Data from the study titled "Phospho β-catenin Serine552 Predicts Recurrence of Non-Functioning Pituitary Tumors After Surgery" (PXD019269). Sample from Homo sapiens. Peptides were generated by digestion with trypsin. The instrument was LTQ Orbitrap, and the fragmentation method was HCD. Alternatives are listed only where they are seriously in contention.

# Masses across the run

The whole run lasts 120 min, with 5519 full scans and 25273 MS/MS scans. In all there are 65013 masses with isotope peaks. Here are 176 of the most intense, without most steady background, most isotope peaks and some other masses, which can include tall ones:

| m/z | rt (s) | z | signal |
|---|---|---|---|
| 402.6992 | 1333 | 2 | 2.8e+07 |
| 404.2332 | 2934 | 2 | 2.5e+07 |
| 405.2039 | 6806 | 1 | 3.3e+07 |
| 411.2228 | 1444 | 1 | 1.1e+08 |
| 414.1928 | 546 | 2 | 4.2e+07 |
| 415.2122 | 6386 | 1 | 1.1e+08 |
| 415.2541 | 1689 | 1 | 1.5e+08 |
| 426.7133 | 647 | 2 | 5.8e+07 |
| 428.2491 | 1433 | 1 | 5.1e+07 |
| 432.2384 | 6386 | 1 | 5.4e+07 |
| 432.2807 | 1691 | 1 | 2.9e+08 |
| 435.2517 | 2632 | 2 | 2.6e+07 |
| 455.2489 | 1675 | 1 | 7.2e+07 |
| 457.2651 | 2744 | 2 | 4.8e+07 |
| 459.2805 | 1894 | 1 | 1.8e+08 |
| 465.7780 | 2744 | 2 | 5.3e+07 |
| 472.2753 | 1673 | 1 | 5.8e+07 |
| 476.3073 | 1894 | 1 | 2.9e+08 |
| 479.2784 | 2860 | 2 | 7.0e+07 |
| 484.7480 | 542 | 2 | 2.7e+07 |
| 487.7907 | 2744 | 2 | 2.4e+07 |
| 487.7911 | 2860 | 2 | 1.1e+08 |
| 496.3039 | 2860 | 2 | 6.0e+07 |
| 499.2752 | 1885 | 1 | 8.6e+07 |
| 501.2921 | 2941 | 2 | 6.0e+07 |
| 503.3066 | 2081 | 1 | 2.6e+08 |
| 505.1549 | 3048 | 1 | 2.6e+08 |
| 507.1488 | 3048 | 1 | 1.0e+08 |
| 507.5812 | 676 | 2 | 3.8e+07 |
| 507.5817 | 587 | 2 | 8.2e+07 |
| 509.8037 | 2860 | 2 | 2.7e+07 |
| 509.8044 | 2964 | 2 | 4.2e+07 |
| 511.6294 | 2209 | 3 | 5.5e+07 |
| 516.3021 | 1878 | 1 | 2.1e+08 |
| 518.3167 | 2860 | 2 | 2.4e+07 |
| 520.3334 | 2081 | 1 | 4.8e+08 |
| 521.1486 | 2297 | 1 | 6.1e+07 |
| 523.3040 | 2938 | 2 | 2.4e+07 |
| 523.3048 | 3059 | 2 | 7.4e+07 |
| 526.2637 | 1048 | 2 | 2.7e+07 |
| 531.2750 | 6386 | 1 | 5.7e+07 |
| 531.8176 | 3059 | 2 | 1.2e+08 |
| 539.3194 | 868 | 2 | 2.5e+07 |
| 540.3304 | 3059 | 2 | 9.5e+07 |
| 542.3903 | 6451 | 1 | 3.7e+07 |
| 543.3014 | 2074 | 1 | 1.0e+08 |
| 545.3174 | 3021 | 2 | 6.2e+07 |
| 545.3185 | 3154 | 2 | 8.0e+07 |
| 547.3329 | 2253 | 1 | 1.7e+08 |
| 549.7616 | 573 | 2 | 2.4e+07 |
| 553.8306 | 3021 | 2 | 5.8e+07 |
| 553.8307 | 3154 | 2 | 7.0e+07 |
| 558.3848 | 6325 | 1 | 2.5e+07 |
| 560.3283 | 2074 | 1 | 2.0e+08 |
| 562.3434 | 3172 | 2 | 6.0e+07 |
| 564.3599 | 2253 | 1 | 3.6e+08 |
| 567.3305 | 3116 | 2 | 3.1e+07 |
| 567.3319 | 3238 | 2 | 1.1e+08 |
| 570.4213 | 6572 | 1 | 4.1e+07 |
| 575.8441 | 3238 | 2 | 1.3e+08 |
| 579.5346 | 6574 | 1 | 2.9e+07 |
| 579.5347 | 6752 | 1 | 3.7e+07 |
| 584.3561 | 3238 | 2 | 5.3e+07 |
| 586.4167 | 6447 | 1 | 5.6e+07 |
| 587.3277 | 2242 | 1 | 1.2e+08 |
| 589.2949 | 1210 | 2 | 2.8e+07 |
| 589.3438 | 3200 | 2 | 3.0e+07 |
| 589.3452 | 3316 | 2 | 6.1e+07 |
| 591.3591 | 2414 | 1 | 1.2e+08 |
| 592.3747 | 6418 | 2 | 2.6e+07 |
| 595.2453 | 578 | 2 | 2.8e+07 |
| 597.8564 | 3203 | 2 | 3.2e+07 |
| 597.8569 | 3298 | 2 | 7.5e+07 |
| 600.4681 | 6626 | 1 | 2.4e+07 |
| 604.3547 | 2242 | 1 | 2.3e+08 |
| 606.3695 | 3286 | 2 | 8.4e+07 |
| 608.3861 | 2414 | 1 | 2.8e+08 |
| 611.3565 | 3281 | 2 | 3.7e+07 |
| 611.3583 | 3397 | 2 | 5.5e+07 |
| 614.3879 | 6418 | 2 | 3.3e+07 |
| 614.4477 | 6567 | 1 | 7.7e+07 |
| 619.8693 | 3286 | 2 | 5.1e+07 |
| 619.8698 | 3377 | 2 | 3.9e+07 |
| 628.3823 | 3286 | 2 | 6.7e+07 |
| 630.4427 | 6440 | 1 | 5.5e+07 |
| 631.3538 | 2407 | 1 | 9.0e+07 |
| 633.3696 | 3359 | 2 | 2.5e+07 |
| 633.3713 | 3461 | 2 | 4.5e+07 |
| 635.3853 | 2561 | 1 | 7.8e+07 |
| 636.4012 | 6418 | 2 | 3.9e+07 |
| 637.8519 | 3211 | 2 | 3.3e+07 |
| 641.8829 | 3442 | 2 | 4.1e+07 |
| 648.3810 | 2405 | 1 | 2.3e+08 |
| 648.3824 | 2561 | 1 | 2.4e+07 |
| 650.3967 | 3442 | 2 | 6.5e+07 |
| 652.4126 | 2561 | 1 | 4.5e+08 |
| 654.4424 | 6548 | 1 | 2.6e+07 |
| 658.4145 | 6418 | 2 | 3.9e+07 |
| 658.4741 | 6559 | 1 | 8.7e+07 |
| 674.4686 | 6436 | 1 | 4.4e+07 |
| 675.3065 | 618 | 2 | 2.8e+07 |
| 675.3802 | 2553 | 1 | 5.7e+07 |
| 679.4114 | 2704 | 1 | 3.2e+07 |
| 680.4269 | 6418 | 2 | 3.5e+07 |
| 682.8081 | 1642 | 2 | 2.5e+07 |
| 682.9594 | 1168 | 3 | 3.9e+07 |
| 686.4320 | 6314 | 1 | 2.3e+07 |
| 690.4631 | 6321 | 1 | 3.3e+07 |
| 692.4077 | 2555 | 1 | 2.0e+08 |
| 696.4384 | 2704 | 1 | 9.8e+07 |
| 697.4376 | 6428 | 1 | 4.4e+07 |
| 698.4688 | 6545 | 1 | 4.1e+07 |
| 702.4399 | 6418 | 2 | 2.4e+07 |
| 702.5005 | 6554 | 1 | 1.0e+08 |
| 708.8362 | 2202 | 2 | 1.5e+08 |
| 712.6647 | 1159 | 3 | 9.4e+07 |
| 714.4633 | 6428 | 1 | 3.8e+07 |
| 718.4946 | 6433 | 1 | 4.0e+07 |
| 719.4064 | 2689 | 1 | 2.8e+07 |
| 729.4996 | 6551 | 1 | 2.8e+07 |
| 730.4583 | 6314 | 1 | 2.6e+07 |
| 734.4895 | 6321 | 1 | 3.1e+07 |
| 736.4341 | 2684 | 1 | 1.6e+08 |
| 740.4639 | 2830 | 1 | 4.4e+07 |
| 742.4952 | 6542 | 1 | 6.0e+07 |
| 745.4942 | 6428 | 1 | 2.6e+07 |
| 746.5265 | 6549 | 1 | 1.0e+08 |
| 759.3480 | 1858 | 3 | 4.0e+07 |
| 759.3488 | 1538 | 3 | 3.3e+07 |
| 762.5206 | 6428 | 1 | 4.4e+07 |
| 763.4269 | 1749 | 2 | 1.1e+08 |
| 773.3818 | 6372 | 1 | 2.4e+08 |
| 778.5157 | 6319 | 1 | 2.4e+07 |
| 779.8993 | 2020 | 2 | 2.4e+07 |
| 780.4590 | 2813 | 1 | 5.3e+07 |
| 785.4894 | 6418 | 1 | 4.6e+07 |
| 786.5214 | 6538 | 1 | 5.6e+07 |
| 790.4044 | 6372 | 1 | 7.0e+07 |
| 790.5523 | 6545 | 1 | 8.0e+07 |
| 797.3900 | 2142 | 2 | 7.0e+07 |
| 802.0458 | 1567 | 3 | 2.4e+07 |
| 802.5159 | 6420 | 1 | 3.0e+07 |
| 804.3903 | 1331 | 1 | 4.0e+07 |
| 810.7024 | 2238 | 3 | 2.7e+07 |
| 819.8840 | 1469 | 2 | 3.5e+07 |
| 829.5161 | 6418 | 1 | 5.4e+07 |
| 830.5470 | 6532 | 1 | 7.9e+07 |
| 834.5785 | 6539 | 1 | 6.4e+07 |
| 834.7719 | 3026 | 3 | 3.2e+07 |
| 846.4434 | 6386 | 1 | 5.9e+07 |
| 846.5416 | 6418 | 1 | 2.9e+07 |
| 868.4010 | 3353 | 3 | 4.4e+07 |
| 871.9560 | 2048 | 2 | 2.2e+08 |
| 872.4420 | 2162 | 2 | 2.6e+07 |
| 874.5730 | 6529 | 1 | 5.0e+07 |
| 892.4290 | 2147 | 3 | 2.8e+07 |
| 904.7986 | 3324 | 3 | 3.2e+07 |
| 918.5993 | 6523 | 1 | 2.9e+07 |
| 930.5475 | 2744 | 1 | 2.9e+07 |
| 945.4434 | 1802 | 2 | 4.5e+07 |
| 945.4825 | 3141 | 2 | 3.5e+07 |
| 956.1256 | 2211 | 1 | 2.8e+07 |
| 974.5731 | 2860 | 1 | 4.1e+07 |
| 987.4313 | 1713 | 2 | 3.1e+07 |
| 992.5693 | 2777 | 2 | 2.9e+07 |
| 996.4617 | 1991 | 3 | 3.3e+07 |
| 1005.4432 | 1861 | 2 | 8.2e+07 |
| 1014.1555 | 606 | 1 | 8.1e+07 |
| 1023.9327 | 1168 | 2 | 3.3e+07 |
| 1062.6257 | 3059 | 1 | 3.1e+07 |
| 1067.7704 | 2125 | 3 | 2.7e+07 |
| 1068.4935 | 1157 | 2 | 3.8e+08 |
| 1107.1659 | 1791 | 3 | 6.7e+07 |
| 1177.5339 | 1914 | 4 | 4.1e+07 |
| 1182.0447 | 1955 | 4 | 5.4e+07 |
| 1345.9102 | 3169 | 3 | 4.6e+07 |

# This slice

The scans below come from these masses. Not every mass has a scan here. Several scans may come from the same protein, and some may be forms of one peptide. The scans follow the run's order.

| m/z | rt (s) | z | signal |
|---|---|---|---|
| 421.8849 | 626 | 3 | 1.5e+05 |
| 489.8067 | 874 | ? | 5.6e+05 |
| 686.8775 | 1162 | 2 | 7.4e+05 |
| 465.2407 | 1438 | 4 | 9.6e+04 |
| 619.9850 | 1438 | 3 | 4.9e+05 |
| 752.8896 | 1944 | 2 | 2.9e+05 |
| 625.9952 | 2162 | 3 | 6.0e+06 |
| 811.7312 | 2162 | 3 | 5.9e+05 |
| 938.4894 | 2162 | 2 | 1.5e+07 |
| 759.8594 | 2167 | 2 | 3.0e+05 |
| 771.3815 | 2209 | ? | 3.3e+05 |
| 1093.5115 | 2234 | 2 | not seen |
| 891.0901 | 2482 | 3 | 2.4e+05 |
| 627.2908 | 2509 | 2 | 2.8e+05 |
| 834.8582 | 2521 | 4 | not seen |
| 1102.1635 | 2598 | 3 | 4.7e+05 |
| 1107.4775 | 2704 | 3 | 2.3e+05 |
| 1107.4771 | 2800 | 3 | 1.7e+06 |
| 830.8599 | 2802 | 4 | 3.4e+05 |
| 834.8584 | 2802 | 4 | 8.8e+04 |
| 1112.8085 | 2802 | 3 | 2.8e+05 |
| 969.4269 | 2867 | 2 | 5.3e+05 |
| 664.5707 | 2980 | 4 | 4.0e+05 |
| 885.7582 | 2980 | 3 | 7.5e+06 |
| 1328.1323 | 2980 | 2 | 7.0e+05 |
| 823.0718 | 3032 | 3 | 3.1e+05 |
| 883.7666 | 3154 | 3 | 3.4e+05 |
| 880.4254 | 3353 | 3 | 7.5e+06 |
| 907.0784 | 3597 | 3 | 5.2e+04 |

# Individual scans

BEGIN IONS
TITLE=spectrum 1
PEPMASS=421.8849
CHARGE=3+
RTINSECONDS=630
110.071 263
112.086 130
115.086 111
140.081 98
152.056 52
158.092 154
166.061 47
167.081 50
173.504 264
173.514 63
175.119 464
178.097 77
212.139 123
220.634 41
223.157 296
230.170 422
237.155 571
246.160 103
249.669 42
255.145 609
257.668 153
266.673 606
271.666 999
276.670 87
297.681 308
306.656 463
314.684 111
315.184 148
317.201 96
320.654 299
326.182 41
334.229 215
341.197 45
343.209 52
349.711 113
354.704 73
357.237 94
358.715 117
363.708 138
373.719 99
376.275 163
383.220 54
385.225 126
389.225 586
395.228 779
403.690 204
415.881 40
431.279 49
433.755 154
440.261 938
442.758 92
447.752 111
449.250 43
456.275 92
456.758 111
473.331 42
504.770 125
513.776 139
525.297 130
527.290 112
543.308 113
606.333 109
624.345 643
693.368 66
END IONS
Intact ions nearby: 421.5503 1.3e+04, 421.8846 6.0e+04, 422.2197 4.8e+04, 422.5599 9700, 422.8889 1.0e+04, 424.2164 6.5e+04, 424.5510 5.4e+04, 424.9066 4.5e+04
Peak labels: 175.119 is y1 +R, 343.209 is y3 +AP, 440.261 is y4 +P, 220.634 is y4++, 527.290 is y5 +S, 624.345 is y6 +P, 317.201 is b1 +[TMT6plex]-S, 237.155 is b2++ +R, 320.654 is b3++ +S[Phospho], 158.092 is y1-NH3, 255.145 is y2-NH3, 326.182 is y3-NH3, 606.333 is y6-H2O, 693.368 is y7-H3PO4, 456.275 is b2-NH3, 271.666 is b3-H3PO4++, 363.708 is b5-H3PO4++, 403.690 is b5-H2O++, 447.752 is b7-H3PO4++, 389.225 is parent-H3PO4+++, 415.881 is parent-H2O+++, 112.086 is R-NH3 immonium, 230.170 is intact tag
First choice: [TMT6plex]-SRS[Phospho]PSPAPR (99%)
Source protein: Mitochondria-eating protein (SPATA18, Q8TC71)

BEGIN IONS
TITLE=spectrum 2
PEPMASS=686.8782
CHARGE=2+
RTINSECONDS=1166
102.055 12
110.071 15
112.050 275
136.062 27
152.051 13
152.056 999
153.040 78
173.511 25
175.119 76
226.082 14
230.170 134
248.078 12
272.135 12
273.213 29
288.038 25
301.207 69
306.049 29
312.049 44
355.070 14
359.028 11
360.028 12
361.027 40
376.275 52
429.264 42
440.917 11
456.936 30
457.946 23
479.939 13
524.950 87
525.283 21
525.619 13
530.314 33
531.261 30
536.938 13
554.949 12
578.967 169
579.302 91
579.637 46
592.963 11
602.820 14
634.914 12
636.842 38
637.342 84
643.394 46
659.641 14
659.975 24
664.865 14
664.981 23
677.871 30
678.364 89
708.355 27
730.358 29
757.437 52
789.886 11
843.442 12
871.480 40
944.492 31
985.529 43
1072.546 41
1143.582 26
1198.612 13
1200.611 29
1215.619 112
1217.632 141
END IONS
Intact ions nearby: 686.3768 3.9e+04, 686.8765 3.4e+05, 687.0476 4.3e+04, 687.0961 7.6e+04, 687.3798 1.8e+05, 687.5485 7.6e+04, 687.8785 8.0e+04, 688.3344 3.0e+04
Peak labels: 175.119 is y1 +R, 730.358 is y6, 843.442 is y7 +L, 944.492 is y8 +T, 1072.546 is y9 +Q, 301.207 is b1 +[TMT6plex]-A, 429.264 is b2 +Q, 530.314 is b3 +T, 643.394 is b4 +L, 757.437 is b5 +N, 871.480 is b6 +N, 985.529 is b7 +N, 272.135 is y2-NH3, 273.213 is a1, 677.871 is parent-H2O++, 678.364 is parent-NH3++, 230.170 is intact tag
First choice: [TMT6plex]-AQTLNNNVNR (99%)
Source protein: Laminin subunit alpha-3 (LAMA3, Q16787)

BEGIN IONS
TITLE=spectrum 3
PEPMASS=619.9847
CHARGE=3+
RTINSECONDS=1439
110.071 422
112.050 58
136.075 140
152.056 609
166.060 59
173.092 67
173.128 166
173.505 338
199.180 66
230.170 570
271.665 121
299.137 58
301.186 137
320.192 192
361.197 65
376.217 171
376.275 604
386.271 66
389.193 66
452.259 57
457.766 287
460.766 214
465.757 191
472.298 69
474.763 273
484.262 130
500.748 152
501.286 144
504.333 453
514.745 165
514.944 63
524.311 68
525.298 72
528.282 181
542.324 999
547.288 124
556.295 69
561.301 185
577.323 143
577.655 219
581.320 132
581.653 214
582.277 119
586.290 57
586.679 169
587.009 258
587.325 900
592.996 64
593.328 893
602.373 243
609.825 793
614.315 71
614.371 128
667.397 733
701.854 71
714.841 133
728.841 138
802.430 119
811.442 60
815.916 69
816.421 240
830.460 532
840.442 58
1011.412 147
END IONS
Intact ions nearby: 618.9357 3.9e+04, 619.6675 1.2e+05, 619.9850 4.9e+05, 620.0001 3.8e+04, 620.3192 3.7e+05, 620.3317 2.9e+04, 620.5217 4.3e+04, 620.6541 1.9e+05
Peak labels: 376.275 is y1 +K[TMT6plex], 504.333 is y2 +Q, 667.397 is y3 +Y, 830.460 is y4 +Y, 484.262 is y5++ +H, 561.301 is y7++ +PG, 609.825 is y8++ +P, 386.271 is b1 +[TMT6plex]-R, 514.745 is b7++, 542.324 is b3-H3PO4, 271.665 is b3-H3PO4++, 320.192 is b4-H3PO4++, 465.757 is b7-H3PO4++, 547.288 is b8-H3PO4++, 587.325 is parent-H3PO4+++, 389.193 is int. PPGH, 110.071 is H immonium, 136.075 is Y immonium, 230.170 is intact tag
First choice: [TMT6plex]-RSS[Phospho]PPGHYYQK[TMT6plex] (90%); alternatively [TMT6plex]-RS[Phospho]SPPGHYYQK[TMT6plex] (5%)
Source protein: OCIA domain-containing protein 1 (OCIAD1, Q9NX40)

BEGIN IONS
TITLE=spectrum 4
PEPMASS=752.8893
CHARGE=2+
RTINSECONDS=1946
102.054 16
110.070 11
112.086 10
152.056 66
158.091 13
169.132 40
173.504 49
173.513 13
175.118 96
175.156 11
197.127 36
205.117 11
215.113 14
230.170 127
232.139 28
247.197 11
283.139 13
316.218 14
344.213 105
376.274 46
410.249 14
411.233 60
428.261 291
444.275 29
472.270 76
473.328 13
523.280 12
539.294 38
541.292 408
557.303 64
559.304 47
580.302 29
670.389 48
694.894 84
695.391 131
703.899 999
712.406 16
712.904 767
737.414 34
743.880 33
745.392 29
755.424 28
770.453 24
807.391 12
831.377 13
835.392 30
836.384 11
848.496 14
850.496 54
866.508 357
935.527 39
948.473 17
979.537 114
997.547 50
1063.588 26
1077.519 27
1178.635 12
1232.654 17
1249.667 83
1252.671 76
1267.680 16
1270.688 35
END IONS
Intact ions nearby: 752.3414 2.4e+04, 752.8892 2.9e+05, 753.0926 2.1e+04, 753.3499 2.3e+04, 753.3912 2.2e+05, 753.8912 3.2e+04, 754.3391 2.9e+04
Peak labels: 175.118 is y1 +R, 232.139 is y2 +G, 428.261 is y4 +PV, 557.303 is y5 +E, 670.389 is y6 +L, 866.508 is y8 +PV, 344.213 is b1 +[TMT6plex]-N, 472.270 is b2 +Q, 835.392 is b5 +S[Phospho]PV, 948.473 is b6 +L, 1077.519 is b7 +E, 158.091 is y1-NH3, 215.113 is y2-NH3, 410.249 is y4-H2O, 411.233 is y4-NH3, 539.294 is y5-H2O, 848.496 is y8-H2O, 935.527 is y9-H3PO4, 1063.588 is y10-H3PO4, 541.292 is b3-H3PO4, 737.414 is b5-H3PO4, 850.496 is b6-H3PO4, 979.537 is b7-H3PO4, 316.218 is a1, 444.275 is a2, 807.391 is a5, 703.899 is parent-H3PO4++, 743.880 is parent-H2O++, 169.132 is int. PV-CO, 197.127 is int. PV, 102.054 is E immonium, 112.086 is R-NH3 immonium, 230.170 is intact tag
First choice: [TMT6plex]-NQS[Phospho]PVLEPVGR (99%)
Source protein: Ribosomal protein S6 kinase alpha-3 (RPS6KA3, P51812)

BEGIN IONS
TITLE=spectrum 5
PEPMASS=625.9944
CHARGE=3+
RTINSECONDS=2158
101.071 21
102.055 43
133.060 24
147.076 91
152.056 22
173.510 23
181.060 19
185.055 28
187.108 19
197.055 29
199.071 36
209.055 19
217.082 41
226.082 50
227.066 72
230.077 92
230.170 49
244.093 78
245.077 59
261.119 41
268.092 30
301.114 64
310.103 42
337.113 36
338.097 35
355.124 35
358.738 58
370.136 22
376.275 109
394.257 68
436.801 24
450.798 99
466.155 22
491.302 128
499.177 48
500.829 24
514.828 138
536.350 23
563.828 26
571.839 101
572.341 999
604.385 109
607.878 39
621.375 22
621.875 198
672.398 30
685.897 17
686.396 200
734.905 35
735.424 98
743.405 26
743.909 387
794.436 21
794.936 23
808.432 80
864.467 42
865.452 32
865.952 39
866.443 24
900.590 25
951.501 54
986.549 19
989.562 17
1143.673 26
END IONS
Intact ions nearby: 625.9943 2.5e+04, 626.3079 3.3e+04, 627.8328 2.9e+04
Peak labels: 147.076 is y1 +Q, 261.119 is y2 +N, 358.738 is b2++ +[TMT6plex]-K[TMT6plex]E, 394.257 is b3++ +A, 900.590 is b4 +L, 450.798 is b4++, 514.828 is b5++ +Q, 1143.673 is b6 +D, 572.341 is b6++, 621.875 is b7++ +V, 686.396 is b8++ +E, 743.909 is b9++ +D, 808.432 is b10++ +E, 865.452 is b11++ +N, 244.093 is y2-NH3, 563.828 is b6-NH3++, 734.905 is b9-H2O++, 217.082 is int. ED-CO, 227.066 is int. ED-H2O, 245.077 is int. ED, 101.071 is Q immonium, 102.055 is E immonium, 230.170 is intact tag, 865.952 is b11++ M+1
First choice: [TMT6plex]-K[TMT6plex]EALQDVEDENQ (99%)
Source protein: 14-3-3 protein epsilon (YWHAE, P62258)

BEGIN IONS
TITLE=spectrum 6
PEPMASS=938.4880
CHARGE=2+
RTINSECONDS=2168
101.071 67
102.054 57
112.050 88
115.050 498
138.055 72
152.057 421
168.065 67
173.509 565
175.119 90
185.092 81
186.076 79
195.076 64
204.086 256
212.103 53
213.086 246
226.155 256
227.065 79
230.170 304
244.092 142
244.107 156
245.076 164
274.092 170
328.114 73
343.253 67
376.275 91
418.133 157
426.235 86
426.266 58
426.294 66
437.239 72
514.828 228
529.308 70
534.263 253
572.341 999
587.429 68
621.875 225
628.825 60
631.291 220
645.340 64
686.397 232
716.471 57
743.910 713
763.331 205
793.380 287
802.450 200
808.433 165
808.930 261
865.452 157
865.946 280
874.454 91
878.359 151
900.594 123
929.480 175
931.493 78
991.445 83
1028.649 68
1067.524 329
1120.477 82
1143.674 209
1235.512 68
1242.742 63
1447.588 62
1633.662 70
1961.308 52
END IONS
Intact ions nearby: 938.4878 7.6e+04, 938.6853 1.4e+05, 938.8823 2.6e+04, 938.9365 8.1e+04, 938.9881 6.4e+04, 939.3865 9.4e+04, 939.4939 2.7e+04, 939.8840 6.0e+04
Same neutral mass as scan 5, in a different charge state and at about the same time. Recurring here: scan 5's b4, b6, b6++, b7++, b8++, b9++, b10++ and b11++.
Peak labels: 587.429 is b1 +[TMT6plex]-K[TMT6plex], 716.471 is b2 +E, 900.594 is b4 +AL, 1028.649 is b5 +Q, 1143.674 is b6 +D, 572.341 is b6++, 1242.742 is b7 +V, 621.875 is b7++, 686.397 is b8++ +E, 743.910 is b9++ +D, 808.433 is b10++ +E, 865.452 is b11++ +N, 244.092 is y2-NH3, 929.480 is parent-H2O++, 101.071 is Q immonium, 102.054 is E immonium, 230.170 is intact tag, 808.930 is b10++ M+1, 865.946 is b11++ M+1
First choice: [TMT6plex]-K[TMT6plex]EALQDVEDENQ (99%)
Source protein: 14-3-3 protein epsilon (YWHAE, P62258)

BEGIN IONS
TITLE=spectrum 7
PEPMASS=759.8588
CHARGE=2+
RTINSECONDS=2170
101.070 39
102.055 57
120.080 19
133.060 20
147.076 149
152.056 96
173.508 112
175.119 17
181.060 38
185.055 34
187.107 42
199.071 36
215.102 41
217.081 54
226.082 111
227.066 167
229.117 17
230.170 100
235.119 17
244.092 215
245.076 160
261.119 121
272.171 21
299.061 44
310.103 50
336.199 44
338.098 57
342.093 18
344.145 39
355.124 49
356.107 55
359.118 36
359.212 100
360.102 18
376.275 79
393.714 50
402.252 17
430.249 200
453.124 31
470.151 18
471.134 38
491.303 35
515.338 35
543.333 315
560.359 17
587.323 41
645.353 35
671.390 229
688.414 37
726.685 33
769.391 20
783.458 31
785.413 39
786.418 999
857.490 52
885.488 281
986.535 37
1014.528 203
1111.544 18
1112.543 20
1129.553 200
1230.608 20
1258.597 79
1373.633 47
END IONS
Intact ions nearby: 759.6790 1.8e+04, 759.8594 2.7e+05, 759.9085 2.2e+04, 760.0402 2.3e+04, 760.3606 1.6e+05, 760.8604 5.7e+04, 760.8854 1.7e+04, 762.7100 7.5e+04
Compared with scan 5, the neutral mass is about 357.26 Da lighter. Shared peaks include scan 5's y1 and y2. Shifted by that mass: scan 5's b4 to 543.333 (b3 here), b6 to 786.418 (b5 here).
Peak labels: 147.076 is y1 +Q, 261.119 is y2 +N, 359.212 is b1 +[TMT6plex]-E, 430.249 is b2 +A, 543.333 is b3 +L, 671.390 is b4 +Q, 786.418 is b5 +D, 885.488 is b6 +V, 1014.528 is b7 +E, 1129.553 is b8 +D, 1258.597 is b9 +E, 244.092 is y2-NH3, 769.391 is b5-NH3, 1111.544 is b8-H2O, 402.252 is a2, 515.338 is a3, 857.490 is a6, 986.535 is a7, 1230.608 is a9, 187.107 is int. DV-CO, 215.102 is int. DV, 217.081 is int. ED-CO, 227.066 is int. ED-H2O, 229.117 is int. VE, 245.076 is int. ED, 344.145 is int. DVE, 359.118 is int. DEN, 101.070 is Q immonium, 102.055 is E immonium, 230.170 is intact tag, 1112.543 is b8-H2O M+1
First choice: [TMT6plex]-EALQDVEDENQ (99%)
Source protein: 14-3-3 protein epsilon (YWHAE, P62258)

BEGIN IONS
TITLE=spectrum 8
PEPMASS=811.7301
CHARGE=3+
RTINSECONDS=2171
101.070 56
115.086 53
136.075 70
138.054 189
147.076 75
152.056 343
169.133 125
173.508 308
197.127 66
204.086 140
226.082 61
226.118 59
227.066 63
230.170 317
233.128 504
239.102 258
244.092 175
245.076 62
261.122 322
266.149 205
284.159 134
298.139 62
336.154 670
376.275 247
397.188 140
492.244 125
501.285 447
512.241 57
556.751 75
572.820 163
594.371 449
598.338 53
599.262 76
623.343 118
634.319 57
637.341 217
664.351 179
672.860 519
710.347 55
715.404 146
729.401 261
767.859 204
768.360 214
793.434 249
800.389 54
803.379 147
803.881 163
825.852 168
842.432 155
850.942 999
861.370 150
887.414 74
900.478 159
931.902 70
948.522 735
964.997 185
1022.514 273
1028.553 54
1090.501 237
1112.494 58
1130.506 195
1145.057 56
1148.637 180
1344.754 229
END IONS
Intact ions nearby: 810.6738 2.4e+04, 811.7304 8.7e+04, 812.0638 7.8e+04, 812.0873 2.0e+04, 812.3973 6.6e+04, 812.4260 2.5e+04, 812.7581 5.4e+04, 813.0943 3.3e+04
Against scan 6, this peptide measures about 557.21 Da heavier. The two peak together, so the shorter may have broken off the longer in the ion source. Moved by the same mass, divided by the ion's charge: scan 6's b6++ to 850.942 (b11++ here), b7++ to 900.478 (b12++ here), b8++ to 964.997 (b13++ here), b9++ to 1022.514 (b14++ here).
Peak labels: 147.076 is y1 +Q, 261.122 is y2 +N, 572.820 is b6++, 637.341 is b7++ +E, 672.860 is b8++ +A, 729.401 is b9++ +L, 793.434 is b10++ +Q, 850.942 is b11++ +D, 900.478 is b12++ +V, 964.997 is b13++ +E, 1022.514 is b14++ +D, 244.092 is y2-NH3, 664.351 is b8-NH3++, 842.432 is b11-NH3++, 101.070 is Q immonium, 230.170 is intact tag
First choice: [TMT6plex]-GEEQNK[TMT6plex]EALQDVEDENQ (99%)
Source protein: 14-3-3 protein epsilon (YWHAE, P62258)

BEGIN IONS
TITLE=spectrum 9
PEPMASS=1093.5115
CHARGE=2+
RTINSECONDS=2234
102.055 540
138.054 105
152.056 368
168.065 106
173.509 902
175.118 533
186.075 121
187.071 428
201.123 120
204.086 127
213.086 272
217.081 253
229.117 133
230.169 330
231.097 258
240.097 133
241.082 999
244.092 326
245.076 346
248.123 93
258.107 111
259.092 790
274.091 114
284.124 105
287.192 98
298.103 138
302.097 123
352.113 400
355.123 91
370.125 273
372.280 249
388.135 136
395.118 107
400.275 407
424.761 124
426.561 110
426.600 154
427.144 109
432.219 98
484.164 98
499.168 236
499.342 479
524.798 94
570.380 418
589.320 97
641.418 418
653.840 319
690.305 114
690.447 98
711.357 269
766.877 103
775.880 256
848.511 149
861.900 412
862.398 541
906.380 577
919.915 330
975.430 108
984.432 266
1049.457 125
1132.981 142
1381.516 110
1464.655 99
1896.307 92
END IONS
Peak labels: 175.118 is y1 +R, 432.219 is y3 +QE, 690.305 is y5 +EE, 906.380 is y7 +SE, 287.192 is b1 +[TMT6plex]-G, 400.275 is b2 +L, 499.342 is b3 +V, 570.380 is b4 +A, 641.418 is b5 +A, 372.280 is a2, 370.125 is int. EEE-H2O, 388.135 is int. EEE, 102.055 is E immonium, 230.169 is intact tag
First choice: [TMT6plex]-GLVAAYSGESDSEEEQER at M+1 (99%)
Source protein: RNA-binding protein 10 (RBM10, P98175)

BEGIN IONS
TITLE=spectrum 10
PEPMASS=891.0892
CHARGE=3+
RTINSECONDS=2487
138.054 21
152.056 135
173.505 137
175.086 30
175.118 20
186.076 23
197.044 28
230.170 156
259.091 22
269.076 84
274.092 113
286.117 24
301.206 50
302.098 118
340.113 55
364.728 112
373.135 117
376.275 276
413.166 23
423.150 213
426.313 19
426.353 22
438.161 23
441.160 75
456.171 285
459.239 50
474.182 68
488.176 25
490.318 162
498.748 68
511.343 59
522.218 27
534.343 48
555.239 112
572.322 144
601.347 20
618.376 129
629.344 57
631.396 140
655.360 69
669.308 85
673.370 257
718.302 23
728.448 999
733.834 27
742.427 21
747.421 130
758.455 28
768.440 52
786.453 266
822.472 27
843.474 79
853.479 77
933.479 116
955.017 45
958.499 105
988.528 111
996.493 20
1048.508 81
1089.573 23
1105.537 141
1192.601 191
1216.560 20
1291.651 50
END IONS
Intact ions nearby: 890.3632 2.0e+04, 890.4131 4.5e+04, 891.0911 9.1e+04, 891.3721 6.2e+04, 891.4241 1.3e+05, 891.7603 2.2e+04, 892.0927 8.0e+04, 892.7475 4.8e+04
Peak labels: 376.275 is y1 +K[TMT6plex], 490.318 is y2 +N, 618.376 is y3 +Q, 747.421 is y4 +E, 933.479 is y6 +GE, 1048.508 is y7 +D, 1105.537 is y8 +G, 459.239 is b2 +[TMT6plex]-DN, 572.322 is b3 +L, 673.370 is b4 +T, 786.453 is b5 +L, 988.528 is b6 +W[Oxidation], 1089.573 is b7 +T, 601.347 is y3-NH3, 1216.560 is y9-NH3, 655.360 is b4-H2O, 768.440 is b5-H2O, 758.455 is a5, 302.098 is int. DGE, 230.170 is intact tag
First choice: [TMT6plex]-DNLTLW[Oxidation]TSDM[Oxidation]QGDGEEQNK[TMT6plex] (90%)
Source protein: 14-3-3 protein epsilon (YWHAE, P62258)

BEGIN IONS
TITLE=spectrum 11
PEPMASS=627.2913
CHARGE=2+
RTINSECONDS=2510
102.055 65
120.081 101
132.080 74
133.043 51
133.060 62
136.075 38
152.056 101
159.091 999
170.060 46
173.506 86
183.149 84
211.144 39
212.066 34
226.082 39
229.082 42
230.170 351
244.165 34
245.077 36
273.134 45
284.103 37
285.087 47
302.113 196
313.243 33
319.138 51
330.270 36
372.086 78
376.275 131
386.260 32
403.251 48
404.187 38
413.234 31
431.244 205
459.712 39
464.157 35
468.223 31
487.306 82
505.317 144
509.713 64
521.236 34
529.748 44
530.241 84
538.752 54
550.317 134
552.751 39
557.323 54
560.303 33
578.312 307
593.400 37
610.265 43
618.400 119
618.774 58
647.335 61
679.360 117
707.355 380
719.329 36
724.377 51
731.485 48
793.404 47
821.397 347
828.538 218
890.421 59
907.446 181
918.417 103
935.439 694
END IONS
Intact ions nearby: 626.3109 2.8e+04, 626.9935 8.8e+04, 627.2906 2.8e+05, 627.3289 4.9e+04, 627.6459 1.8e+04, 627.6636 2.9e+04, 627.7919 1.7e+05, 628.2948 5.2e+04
Peak labels: 133.060 is y1 +N, 319.138 is y2 +W, 431.244 is b3 +[TMT6plex]-GGS, 578.312 is b4 +F, 707.355 is b5 +E, 821.397 is b6 +N, 935.439 is b7 +N, 302.113 is y2-NH3, 413.234 is b3-H2O, 560.303 is b4-H2O, 918.417 is b7-NH3, 403.251 is a3, 550.317 is a4, 679.360 is a5, 793.404 is a6, 907.446 is a7, 618.774 is parent-NH3++, 102.055 is E immonium, 120.081 is F immonium, 159.091 is W immonium, 230.170 is intact tag
First choice: [TMT6plex]-GGSFENNWN (99%)
Source protein: ATP-dependent 6-phosphofructokinase, liver type (PFKL, P17858)

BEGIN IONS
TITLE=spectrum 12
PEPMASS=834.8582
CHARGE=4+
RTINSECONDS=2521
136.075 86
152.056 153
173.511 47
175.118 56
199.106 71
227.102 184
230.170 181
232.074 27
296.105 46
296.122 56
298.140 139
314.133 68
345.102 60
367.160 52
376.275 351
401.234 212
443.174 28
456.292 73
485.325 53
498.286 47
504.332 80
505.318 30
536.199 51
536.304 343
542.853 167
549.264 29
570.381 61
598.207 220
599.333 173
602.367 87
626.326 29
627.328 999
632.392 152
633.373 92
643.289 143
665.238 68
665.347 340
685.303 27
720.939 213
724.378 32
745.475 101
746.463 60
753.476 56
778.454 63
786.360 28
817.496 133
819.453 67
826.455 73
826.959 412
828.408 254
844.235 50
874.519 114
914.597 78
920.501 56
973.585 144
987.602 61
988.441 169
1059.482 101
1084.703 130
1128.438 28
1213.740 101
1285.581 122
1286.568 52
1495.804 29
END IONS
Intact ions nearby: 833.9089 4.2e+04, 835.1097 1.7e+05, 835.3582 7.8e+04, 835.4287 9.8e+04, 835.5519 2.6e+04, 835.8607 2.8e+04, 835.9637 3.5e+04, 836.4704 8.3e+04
Peak labels: 376.275 is y1 +K[TMT6plex], 536.304 is y2 +C[Carbamidomethyl], 665.347 is y3 +E, 828.408 is y4 +Y, 988.441 is y5 +C[Carbamidomethyl], 1059.482 is y6 +A, 1285.581 is y8 +PE, 643.289 is y8++, 401.234 is b2 +[TMT6plex]-GN, 498.286 is b3 +P, 627.328 is b4 +E, 724.378 is b5 +P, 920.501 is b7 +PV, 599.333 is a4, 199.106 is int. PE-CO, 227.102 is int. PE, 232.074 is int. AC[Carbamidomethyl], 298.140 is int. PEA, 345.102 is int. DDN, 136.075 is Y immonium, 230.170 is intact tag
First choice: [TMT6plex]-GNPEPPVSGEM[Oxidation]DDNSLS[Phospho]PEAC[Carbamidomethyl]YEC[Carbamidomethyl]K[TMT6plex] (50%); alternatively [TMT6plex]-GNPEPPVS[Phospho]GEM[Oxidation]DDNSLSPEAC[Carbamidomethyl]YEC[Carbamidomethyl]K[TMT6plex] (25%); alternatively [TMT6plex]-GNPEPPVSGEM[Oxidation]DDNS[Phospho]LSPEAC[Carbamidomethyl]YEC[Carbamidomethyl]K[TMT6plex] (20%)
Source protein: Fibrillin-1 (FBN1, P35555)

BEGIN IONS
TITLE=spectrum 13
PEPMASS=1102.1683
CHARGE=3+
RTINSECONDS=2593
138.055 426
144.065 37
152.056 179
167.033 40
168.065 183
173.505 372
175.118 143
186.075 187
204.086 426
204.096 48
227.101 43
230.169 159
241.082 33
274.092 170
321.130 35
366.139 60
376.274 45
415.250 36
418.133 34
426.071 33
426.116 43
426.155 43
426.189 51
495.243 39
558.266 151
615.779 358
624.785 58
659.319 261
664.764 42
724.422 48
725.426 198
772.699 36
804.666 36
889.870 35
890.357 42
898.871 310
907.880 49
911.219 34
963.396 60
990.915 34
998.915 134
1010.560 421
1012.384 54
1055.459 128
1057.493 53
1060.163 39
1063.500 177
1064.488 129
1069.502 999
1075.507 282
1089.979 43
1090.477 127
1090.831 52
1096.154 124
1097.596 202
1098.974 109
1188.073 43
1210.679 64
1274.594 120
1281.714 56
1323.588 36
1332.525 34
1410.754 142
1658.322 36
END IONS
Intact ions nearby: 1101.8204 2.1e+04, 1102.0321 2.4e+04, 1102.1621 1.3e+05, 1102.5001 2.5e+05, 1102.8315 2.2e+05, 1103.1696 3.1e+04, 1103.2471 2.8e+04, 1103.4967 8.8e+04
Peak labels: 175.118 is y1 +R, 725.426 is y7, 1010.560 is y10 +PTS, 1097.596 is y11 +S, 1210.679 is y12 +L, 1281.714 is y13 +A, 1410.754 is y14 +E, 1323.588 is y25++, 415.250 is b2 +[TMT6plex]-GQ, 659.319 is b4 +ED, 495.243 is b7++ +SSR, 664.764 is b10++ +GS[Phospho]D, 890.357 is b14++, 1012.384 is b16++ +DE, 1274.594 is y25-H3PO4++, 558.266 is b9-H3PO4++, 615.779 is b10-H3PO4++, 898.871 is b15-H3PO4++, 963.396 is b16-H3PO4++, 998.915 is b17-H3PO4++, 1055.459 is b18-H3PO4++, 1098.974 is b19-H3PO4++, 1069.502 is parent-H3PO4+++, 1096.154 is parent-H2O+++, 230.169 is intact tag
First choice: [TMT6plex]-GQEDSSRGS[Phospho]DNSSYDEALSPTSPGPLSVR (70%); alternatively [TMT6plex]-GQEDS[Phospho]SRGSDNSSYDEALSPTSPGPLSVR (10%); alternatively [TMT6plex]-GQEDSS[Phospho]RGSDNSSYDEALSPTSPGPLSVR (10%)
Source protein: Polyhomeotic-like protein 1 (PHC1, P78364)

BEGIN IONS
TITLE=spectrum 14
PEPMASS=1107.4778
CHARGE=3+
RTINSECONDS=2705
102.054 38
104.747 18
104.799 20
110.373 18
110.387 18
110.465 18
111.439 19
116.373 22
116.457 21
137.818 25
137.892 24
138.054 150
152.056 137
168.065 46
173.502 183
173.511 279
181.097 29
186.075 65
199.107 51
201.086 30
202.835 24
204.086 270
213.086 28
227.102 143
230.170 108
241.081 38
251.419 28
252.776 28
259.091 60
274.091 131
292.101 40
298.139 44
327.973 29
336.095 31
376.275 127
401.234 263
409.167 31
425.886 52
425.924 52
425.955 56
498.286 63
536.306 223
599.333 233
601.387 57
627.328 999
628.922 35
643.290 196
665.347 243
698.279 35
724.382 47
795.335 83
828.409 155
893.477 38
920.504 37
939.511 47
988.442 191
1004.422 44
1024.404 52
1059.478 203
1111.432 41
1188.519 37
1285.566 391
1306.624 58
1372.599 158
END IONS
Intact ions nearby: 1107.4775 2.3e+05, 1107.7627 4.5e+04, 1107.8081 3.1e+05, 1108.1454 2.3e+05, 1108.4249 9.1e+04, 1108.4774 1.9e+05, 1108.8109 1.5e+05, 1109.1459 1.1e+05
Peak labels: 376.275 is y1 +K[TMT6plex], 536.306 is y2 +C[Carbamidomethyl], 665.347 is y3 +E, 828.409 is y4 +Y, 988.442 is y5 +C[Carbamidomethyl], 1059.478 is y6 +A, 1188.519 is y7 +E, 1285.566 is y8 +P, 643.290 is y8++, 1372.599 is y9 +S, 401.234 is b2 +[TMT6plex]-GN, 498.286 is b3 +P, 627.328 is b4 +E, 724.382 is b5 +P, 920.504 is b7 +PV, 1306.624 is b11-H3PO4, 599.333 is a4, 199.107 is int. PE-CO, 201.086 is int. EA, 227.102 is int. PE, 298.139 is int. PEA, 102.054 is E immonium, 230.170 is intact tag
First choice: [TMT6plex]-GNPEPPVS[Phospho]GEMDDNSLSPEAC[Carbamidomethyl]YEC[Carbamidomethyl]K[TMT6plex] (90%); alternatively [TMT6plex]-GNPEPPVSGEMDDNS[Phospho]LSPEAC[Carbamidomethyl]YEC[Carbamidomethyl]K[TMT6plex] (5%)
Source protein: Fibrillin-1 (FBN1, P35555)

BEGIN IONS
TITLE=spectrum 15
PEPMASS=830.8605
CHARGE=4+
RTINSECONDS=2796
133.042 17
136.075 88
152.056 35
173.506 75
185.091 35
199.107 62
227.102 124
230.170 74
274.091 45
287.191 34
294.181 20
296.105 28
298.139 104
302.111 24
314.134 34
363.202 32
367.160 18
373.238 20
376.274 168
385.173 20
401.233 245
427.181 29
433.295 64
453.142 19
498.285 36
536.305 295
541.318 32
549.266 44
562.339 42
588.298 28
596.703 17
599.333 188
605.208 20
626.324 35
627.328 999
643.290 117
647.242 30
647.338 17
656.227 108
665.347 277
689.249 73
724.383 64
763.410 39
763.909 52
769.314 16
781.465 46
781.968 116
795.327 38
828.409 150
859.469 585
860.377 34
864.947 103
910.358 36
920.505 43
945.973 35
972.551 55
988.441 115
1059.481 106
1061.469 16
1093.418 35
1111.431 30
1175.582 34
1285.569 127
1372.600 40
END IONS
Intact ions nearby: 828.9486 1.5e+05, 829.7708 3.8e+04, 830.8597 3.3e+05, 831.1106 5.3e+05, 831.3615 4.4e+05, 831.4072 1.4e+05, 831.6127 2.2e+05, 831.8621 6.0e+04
Same neutral mass as scan 14, at another charge, but 2 min later. Shared peaks include that scan's y2, y3, y4, y5, y6, y8, y8++ and y9.
Peak labels: 376.274 is y1 +K[TMT6plex], 536.305 is y2 +C[Carbamidomethyl], 665.347 is y3 +E, 828.409 is y4 +Y, 988.441 is y5 +C[Carbamidomethyl], 1059.481 is y6 +A, 1285.569 is y8 +PE, 643.290 is y8++, 1372.600 is y9 +S, 287.191 is b1 +[TMT6plex]-G, 401.233 is b2 +N, 498.285 is b3 +P, 627.328 is b4 +E, 724.383 is b5 +P, 920.505 is b7 +PV, 647.338 is y3-H2O, 1175.582 is b10-H3PO4, 373.238 is a2, 599.333 is a4, 185.091 is int. SP, 199.107 is int. PE-CO, 227.102 is int. PE, 294.181 is int. PPV, 298.139 is int. PEA, 314.134 is int. SPE, 385.173 is int. SPEA, 453.142 is int. C[Carbamidomethyl]YE, 647.242 is int. PPVS[Phospho]GE, 133.042 is C(cam) immonium, 136.075 is Y immonium, 230.170 is intact tag
First choice: [TMT6plex]-GNPEPPVS[Phospho]GEMDDNSLSPEAC[Carbamidomethyl]YEC[Carbamidomethyl]K[TMT6plex] (90%)
Source protein: Fibrillin-1 (FBN1, P35555)

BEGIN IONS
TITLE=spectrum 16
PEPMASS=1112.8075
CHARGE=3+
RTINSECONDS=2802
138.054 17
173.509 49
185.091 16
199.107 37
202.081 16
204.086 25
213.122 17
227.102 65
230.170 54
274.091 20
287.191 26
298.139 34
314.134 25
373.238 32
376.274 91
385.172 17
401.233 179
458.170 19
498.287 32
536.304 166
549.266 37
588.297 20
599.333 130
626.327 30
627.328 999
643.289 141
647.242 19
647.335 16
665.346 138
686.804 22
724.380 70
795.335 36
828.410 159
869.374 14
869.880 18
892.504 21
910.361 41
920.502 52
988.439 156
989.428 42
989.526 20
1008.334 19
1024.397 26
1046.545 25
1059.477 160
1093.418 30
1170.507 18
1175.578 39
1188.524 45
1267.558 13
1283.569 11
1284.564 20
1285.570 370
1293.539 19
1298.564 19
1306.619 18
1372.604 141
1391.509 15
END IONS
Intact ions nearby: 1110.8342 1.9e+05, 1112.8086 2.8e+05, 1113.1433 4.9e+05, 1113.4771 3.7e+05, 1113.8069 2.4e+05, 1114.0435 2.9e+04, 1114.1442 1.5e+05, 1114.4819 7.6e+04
Compared with scan 15, the neutral mass is about 15.99 Da heavier. The peaks in common include that scan's y2, y3, y4, y5, y6, y8, y8++ and y9.
Peak labels: 376.274 is y1 +K[TMT6plex], 536.304 is y2 +C[Carbamidomethyl], 665.346 is y3 +E, 828.410 is y4 +Y, 988.439 is y5 +C[Carbamidomethyl], 1059.477 is y6 +A, 1188.524 is y7 +E, 1285.570 is y8 +P, 643.289 is y8++, 1372.604 is y9 +S, 686.804 is y9++, 287.191 is b1 +[TMT6plex]-G, 401.233 is b2 +N, 498.287 is b3 +P, 627.328 is b4 +E, 724.380 is b5 +P, 920.502 is b7 +PV, 647.335 is y3-H2O, 1170.507 is y7-H2O, 1267.558 is y8-H2O, 989.526 is b8-H3PO4, 1046.545 is b9-H3PO4, 1175.578 is b10-H3PO4, 373.238 is a2, 599.333 is a4, 892.504 is a7, 185.091 is int. SP, 199.107 is int. PE-CO, 202.081 is int. NS, 227.102 is int. PE, 298.139 is int. PEA, 314.134 is int. SPE, 385.172 is int. SPEA, 458.170 is int. PEAC[Carbamidomethyl], 647.242 is int. PPVS[Phospho]GE, 230.170 is intact tag
First choice: [TMT6plex]-GNPEPPVS[Phospho]GEM[Oxidation]DDNSLSPEAC[Carbamidomethyl]YEC[Carbamidomethyl]K[TMT6plex] (95%)
Source protein: Fibrillin-1 (FBN1, P35555)

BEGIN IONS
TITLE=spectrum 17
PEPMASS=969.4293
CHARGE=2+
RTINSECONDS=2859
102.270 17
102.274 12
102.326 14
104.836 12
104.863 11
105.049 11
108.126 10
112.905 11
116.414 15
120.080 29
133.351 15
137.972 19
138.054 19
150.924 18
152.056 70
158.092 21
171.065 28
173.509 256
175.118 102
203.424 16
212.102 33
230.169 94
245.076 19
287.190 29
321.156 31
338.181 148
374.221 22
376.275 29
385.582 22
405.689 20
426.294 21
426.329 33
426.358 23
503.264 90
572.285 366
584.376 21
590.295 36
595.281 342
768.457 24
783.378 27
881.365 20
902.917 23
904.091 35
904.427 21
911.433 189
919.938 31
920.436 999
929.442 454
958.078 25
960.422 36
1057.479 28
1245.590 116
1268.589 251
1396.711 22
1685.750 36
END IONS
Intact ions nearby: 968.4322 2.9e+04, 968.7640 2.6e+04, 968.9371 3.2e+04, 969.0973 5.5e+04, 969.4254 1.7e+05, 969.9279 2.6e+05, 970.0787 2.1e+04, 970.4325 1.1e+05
Peak labels: 175.118 is y1 +R, 338.181 is y2 +Y, 595.281 is y4 +QE, 1268.589 is y10, 287.190 is b1 +[TMT6plex]-G, 374.221 is b2 +S, 503.264 is b3 +E, 881.365 is b6 +S[Phospho]PN, 158.092 is y1-NH3, 321.156 is y2-NH3, 572.285 is b4-H3PO4, 783.378 is b6-H3PO4, 1245.590 is b10-H3PO4, 920.436 is parent-H3PO4++, 960.422 is parent-H2O++, 212.102 is int. PN, 120.080 is F immonium, 230.169 is intact tag
First choice: [TMT6plex]-GSES[Phospho]PNSFLDQEYR (99%)
Source protein: Connector enhancer of kinase suppressor of ras 2 (CNKSR2, Q8WXI2)

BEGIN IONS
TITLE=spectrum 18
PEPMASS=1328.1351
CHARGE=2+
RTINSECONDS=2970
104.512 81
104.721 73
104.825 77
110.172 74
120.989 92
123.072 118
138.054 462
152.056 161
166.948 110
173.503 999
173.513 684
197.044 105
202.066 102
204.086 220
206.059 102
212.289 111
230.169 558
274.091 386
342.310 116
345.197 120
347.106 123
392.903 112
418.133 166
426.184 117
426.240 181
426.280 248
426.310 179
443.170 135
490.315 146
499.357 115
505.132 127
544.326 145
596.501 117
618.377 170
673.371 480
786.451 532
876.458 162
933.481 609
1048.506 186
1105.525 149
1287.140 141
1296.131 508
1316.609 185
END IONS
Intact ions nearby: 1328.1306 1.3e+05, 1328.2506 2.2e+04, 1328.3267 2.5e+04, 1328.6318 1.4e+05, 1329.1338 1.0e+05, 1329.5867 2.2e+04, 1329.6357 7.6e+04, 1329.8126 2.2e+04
Compared with scan 10, the neutral mass is about 15.99 Da lighter. The peaks in common include that scan's b4, b5, y2, y3, y6, y7 and y8.
Peak labels: 490.315 is y2 +NK[TMT6plex], 618.377 is y3 +Q, 876.458 is y5 +EE, 933.481 is y6 +G, 1048.506 is y7 +D, 1105.525 is y8 +G, 345.197 is b1 +[TMT6plex]-D, 673.371 is b4 +NLT, 786.451 is b5 +L, 544.326 is a3, 1296.131 is parent-CH4SO++, 230.169 is intact tag
First choice: [TMT6plex]-DNLTLWTSDM[Oxidation]QGDGEEQNK[TMT6plex] (98%)
Source protein: 14-3-3 protein epsilon (YWHAE, P62258)

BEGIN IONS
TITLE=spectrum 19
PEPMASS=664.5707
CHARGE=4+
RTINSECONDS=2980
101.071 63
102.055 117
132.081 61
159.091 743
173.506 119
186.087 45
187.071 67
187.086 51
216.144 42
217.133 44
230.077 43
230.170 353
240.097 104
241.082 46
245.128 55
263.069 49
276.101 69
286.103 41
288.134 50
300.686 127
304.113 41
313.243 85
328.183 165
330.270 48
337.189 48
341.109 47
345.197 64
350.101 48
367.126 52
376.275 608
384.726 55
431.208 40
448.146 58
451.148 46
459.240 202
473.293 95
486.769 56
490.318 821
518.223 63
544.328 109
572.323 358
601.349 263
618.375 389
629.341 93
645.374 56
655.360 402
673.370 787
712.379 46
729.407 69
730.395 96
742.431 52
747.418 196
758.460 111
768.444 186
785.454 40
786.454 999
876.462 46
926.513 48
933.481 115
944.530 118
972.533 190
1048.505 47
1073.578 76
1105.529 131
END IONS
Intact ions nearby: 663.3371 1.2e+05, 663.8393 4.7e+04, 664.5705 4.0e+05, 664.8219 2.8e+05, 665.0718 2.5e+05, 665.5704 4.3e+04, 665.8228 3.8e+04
Same neutral mass as scan 18, at another charge and at about the same time. Shared peaks include that scan's b4, b5, y2, y3, y5, y6, y7 and y8.
Peak labels: 376.275 is y1 +K[TMT6plex], 490.318 is y2 +N, 618.375 is y3 +Q, 747.418 is y4 +E, 876.462 is y5 +E, 933.481 is y6 +G, 1048.505 is y7 +D, 1105.529 is y8 +G, 345.197 is b1 +[TMT6plex]-D, 459.240 is b2 +N, 572.323 is b3 +L, 673.370 is b4 +T, 786.454 is b5 +L, 972.533 is b6 +W, 1073.578 is b7 +T, 473.293 is y2-NH3, 601.349 is y3-NH3, 729.407 is y4-H2O, 730.395 is y4-NH3, 655.360 is b4-H2O, 768.444 is b5-H2O, 544.328 is a3, 645.374 is a4, 758.460 is a5, 186.087 is int. QG, 187.071 is int. GE, 230.077 is int. GDG, 263.069 is int. DM[Oxidation], 276.101 is int. M[Oxidation]Q, 286.103 is int. TSD-H2O, 288.134 is int. WT, 304.113 is int. TSD, 350.101 is int. SDM[Oxidation], 448.146 is int. DM[Oxidation]QG, 451.148 is int. TSDM[Oxidation], 101.071 is Q immonium, 102.055 is E immonium, 159.091 is W immonium, 230.170 is intact tag
First choice: [TMT6plex]-DNLTLWTSDM[Oxidation]QGDGEEQNK[TMT6plex] (99%)
Source protein: 14-3-3 protein epsilon (YWHAE, P62258)

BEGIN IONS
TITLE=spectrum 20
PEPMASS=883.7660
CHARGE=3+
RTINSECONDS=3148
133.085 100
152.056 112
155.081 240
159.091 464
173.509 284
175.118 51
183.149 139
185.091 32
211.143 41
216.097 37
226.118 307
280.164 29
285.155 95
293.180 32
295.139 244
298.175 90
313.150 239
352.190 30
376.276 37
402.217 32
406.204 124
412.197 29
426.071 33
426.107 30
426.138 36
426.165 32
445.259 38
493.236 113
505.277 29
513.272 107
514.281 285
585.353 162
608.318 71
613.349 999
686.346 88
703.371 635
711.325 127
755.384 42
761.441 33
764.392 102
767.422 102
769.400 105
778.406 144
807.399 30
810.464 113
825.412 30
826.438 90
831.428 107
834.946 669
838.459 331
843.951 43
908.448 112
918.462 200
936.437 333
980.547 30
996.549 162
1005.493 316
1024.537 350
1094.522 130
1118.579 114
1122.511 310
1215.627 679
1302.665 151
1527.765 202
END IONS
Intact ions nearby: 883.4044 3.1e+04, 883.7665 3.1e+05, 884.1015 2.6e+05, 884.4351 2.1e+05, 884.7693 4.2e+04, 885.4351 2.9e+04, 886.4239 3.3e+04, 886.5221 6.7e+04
Peak labels: 175.118 is y1 +R, 406.204 is y4 +GSS, 493.236 is y5 +S, 703.371 is y7 +PL, 352.190 is y7++, 831.428 is y8 +Q, 918.462 is y9 +S, 1005.493 is y10 +S, 1118.579 is y11 +L, 1215.627 is y12 +P, 608.318 is y12++, 1302.665 is y13 +S, 1527.765 is y16 +PGA, 764.392 is y16++, 445.259 is b2 +[TMT6plex]-SQ, 711.325 is b4 +S[Phospho]V, 936.437 is b7 +PGA, 1122.511 is b8 +W, 686.346 is y7-NH3, 755.384 is y16-H2O++, 514.281 is b3-H3PO4, 613.349 is b4-H3PO4, 767.422 is b6-H3PO4, 838.459 is b7-H3PO4, 1024.537 is b8-H3PO4, 908.448 is a7, 1094.522 is a8, 155.081 is int. PG, 183.149 is int. PL-CO, 185.091 is int. SP, 211.143 is int. PL, 216.097 is int. SQ, 226.118 is int. QP, 280.164 is int. SPL-H2O, 295.139 is int. SQP-H2O, 298.175 is int. SPL, 313.150 is int. SQP, 412.197 is int. PGAW, 159.091 is W immonium
First choice: [TMT6plex]-SQS[Phospho]VPGAWPGASPLSSQPLSGSSR (98%)
Source protein: Tensin-1 (TNS1, Q9HBL0)

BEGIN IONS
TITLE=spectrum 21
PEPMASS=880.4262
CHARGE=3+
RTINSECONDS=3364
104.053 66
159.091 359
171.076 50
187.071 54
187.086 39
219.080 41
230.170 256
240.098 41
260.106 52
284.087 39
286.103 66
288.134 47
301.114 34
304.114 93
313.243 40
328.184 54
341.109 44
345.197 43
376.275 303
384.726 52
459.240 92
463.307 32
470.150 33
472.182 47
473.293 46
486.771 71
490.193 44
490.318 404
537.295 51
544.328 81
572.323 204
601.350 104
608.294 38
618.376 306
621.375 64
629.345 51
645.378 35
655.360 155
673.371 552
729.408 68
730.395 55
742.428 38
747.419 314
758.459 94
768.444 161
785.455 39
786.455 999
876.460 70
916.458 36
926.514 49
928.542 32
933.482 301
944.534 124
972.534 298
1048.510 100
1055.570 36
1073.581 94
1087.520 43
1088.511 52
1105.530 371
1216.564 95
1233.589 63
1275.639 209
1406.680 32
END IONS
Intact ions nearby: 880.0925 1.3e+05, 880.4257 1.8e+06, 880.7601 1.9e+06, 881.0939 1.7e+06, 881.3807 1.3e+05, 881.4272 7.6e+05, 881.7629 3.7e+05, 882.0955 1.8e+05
Against scan 19, the neutral mass is about 16.00 Da lighter. Recurring here: scan 19's y1, y2, y3, y4, y5, y6, y7 and y8.
Peak labels: 376.275 is y1 +K[TMT6plex], 490.318 is y2 +N, 618.376 is y3 +Q, 747.419 is y4 +E, 876.460 is y5 +E, 933.482 is y6 +G, 1048.510 is y7 +D, 1105.530 is y8 +G, 1233.589 is y9 +Q, 345.197 is b1 +[TMT6plex]-D, 459.240 is b2 +N, 572.323 is b3 +L, 673.371 is b4 +T, 786.455 is b5 +L, 972.534 is b6 +W, 1073.581 is b7 +T, 1275.639 is b9 +SD, 1406.680 is b10 +M, 473.293 is y2-NH3, 601.350 is y3-NH3, 729.408 is y4-H2O, 730.395 is y4-NH3, 916.458 is y6-NH3, 1087.520 is y8-H2O, 1088.511 is y8-NH3, 1216.564 is y9-NH3, 608.294 is y9-H2O++, 655.360 is b4-H2O, 768.444 is b5-H2O, 1055.570 is b7-H2O, 544.328 is a3, 645.378 is a4, 758.459 is a5, 944.534 is a6, 187.071 is int. GE, 260.106 is int. MQ, 286.103 is int. TSD-H2O, 288.134 is int. WT, 301.114 is int. QGD, 304.114 is int. TSD, 490.193 is int. WTSD, 104.053 is M immonium, 159.091 is W immonium, 230.170 is intact tag
First choice: [TMT6plex]-DNLTLWTSDMQGDGEEQNK[TMT6plex] (99%)
Source protein: 14-3-3 protein epsilon (YWHAE, P62258)

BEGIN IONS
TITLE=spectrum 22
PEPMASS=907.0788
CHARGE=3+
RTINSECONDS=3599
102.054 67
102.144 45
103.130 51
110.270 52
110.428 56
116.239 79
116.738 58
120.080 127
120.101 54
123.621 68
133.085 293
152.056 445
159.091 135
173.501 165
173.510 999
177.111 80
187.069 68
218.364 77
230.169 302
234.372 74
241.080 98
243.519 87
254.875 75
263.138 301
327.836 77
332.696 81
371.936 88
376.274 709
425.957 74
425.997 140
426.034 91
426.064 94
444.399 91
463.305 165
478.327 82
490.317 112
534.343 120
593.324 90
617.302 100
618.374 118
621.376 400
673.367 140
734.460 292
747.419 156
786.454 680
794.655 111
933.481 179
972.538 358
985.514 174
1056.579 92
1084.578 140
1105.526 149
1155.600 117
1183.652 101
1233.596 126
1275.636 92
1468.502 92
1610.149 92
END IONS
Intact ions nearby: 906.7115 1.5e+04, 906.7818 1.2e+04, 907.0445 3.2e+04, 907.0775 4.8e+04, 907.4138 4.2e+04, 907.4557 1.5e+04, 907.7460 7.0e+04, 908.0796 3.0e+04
Compared with scan 21, the neutral mass is about 79.96 Da heavier. Recurring here: that scan's b6, y1, y2, y3, y4, y6, y8 and y9.
Peak labels: 376.274 is y1 +K[TMT6plex], 490.317 is y2 +N, 618.374 is y3 +Q, 747.419 is y4 +E, 933.481 is y6 +GE, 1105.526 is y8 +GD, 1233.596 is y9 +Q, 617.302 is y9++, 673.367 is b4, 786.454 is b5 +L, 972.538 is b6 +W, 102.054 is E immonium, 159.091 is W immonium, 230.169 is intact tag
First choice: [TMT6plex]-DNLTLWTS[Phospho]DMQGDGEEQNK[TMT6plex] (85%); alternatively [TMT6plex]-DNLTLWT[Phospho]SDMQGDGEEQNK[TMT6plex] (10%)
Source protein: 14-3-3 protein epsilon (YWHAE, P62258)

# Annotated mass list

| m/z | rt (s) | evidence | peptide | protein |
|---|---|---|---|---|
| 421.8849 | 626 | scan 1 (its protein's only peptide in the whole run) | [TMT6plex]-SRS[Phospho]PSPAPR | SPATA18 (rests on one peptide) |
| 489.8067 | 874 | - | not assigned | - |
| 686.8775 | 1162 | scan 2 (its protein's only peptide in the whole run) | [TMT6plex]-AQTLNNNVNR | LAMA3 (rests on one peptide) |
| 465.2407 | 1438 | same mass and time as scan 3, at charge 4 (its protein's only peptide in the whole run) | [TMT6plex]-RSS[Phospho]PPGHYYQK[TMT6plex] (site uncertain) | OCIAD1 (rests on one peptide) |
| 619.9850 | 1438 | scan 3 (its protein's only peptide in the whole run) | [TMT6plex]-RSS[Phospho]PPGHYYQK[TMT6plex] (site uncertain) | OCIAD1 (rests on one peptide) |
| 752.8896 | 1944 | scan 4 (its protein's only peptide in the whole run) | [TMT6plex]-NQS[Phospho]PVLEPVGR | RPS6KA3 (rests on one peptide) |
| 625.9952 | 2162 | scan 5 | [TMT6plex]-K[TMT6plex]EALQDVEDENQ | YWHAE |
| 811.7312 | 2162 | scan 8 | [TMT6plex]-GEEQNK[TMT6plex]EALQDVEDENQ | YWHAE |
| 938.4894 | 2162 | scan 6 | [TMT6plex]-K[TMT6plex]EALQDVEDENQ | YWHAE |
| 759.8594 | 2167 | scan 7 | [TMT6plex]-EALQDVEDENQ | YWHAE |
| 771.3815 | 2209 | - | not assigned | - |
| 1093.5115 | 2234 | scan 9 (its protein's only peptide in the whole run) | [TMT6plex]-GLVAAYSGESDSEEEQER at M+1 | RBM10 (rests on one peptide) |
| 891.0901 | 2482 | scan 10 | [TMT6plex]-DNLTLW[Oxidation]TSDM[Oxidation]QGDGEEQNK[TMT6plex] | YWHAE |
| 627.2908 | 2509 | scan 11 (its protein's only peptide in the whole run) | [TMT6plex]-GGSFENNWN | PFKL (rests on one peptide) |
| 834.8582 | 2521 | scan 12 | [TMT6plex]-GNPEPPVSGEM[Oxidation]DDNSLS[Phospho]PEAC[Carbamidomethyl]YEC[Carbamidomethyl]K[TMT6plex] (site uncertain) | FBN1 |
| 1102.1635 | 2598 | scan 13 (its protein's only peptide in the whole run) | [TMT6plex]-GQEDSSRGS[Phospho]DNSSYDEALSPTSPGPLSVR (site uncertain) | PHC1 (rests on one peptide) |
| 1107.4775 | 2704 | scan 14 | [TMT6plex]-GNPEPPVS[Phospho]GEMDDNSLSPEAC[Carbamidomethyl]YEC[Carbamidomethyl]K[TMT6plex] (site uncertain) | FBN1 |
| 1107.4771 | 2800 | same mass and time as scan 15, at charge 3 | [TMT6plex]-GNPEPPVS[Phospho]GEMDDNSLSPEAC[Carbamidomethyl]YEC[Carbamidomethyl]K[TMT6plex] | FBN1 |
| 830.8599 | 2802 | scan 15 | [TMT6plex]-GNPEPPVS[Phospho]GEMDDNSLSPEAC[Carbamidomethyl]YEC[Carbamidomethyl]K[TMT6plex] | FBN1 |
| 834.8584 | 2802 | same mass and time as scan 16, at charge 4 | [TMT6plex]-GNPEPPVS[Phospho]GEM[Oxidation]DDNSLSPEAC[Carbamidomethyl]YEC[Carbamidomethyl]K[TMT6plex] | FBN1 |
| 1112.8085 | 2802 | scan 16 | [TMT6plex]-GNPEPPVS[Phospho]GEM[Oxidation]DDNSLSPEAC[Carbamidomethyl]YEC[Carbamidomethyl]K[TMT6plex] | FBN1 |
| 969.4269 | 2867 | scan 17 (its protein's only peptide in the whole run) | [TMT6plex]-GSES[Phospho]PNSFLDQEYR | CNKSR2 (rests on one peptide) |
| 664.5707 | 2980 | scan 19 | [TMT6plex]-DNLTLWTSDM[Oxidation]QGDGEEQNK[TMT6plex] | YWHAE |
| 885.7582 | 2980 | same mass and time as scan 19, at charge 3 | [TMT6plex]-DNLTLWTSDM[Oxidation]QGDGEEQNK[TMT6plex] | YWHAE |
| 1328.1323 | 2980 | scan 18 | [TMT6plex]-DNLTLWTSDM[Oxidation]QGDGEEQNK[TMT6plex] | YWHAE |
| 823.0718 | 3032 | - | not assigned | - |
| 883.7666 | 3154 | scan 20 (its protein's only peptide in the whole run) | [TMT6plex]-SQS[Phospho]VPGAWPGASPLSSQPLSGSSR | TNS1 (rests on one peptide) |
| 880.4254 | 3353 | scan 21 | [TMT6plex]-DNLTLWTSDMQGDGEEQNK[TMT6plex] | YWHAE |
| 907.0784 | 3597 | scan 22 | [TMT6plex]-DNLTLWTS[Phospho]DMQGDGEEQNK[TMT6plex] (site uncertain) | YWHAE |

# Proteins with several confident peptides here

- Scans 5, 6, 7, 8, 10, 18, 19, 21 and 22: 4 peptides of 14-3-3 protein epsilon (YWHAE, P62258). These scans cover residues 226-255 of its 255 residues.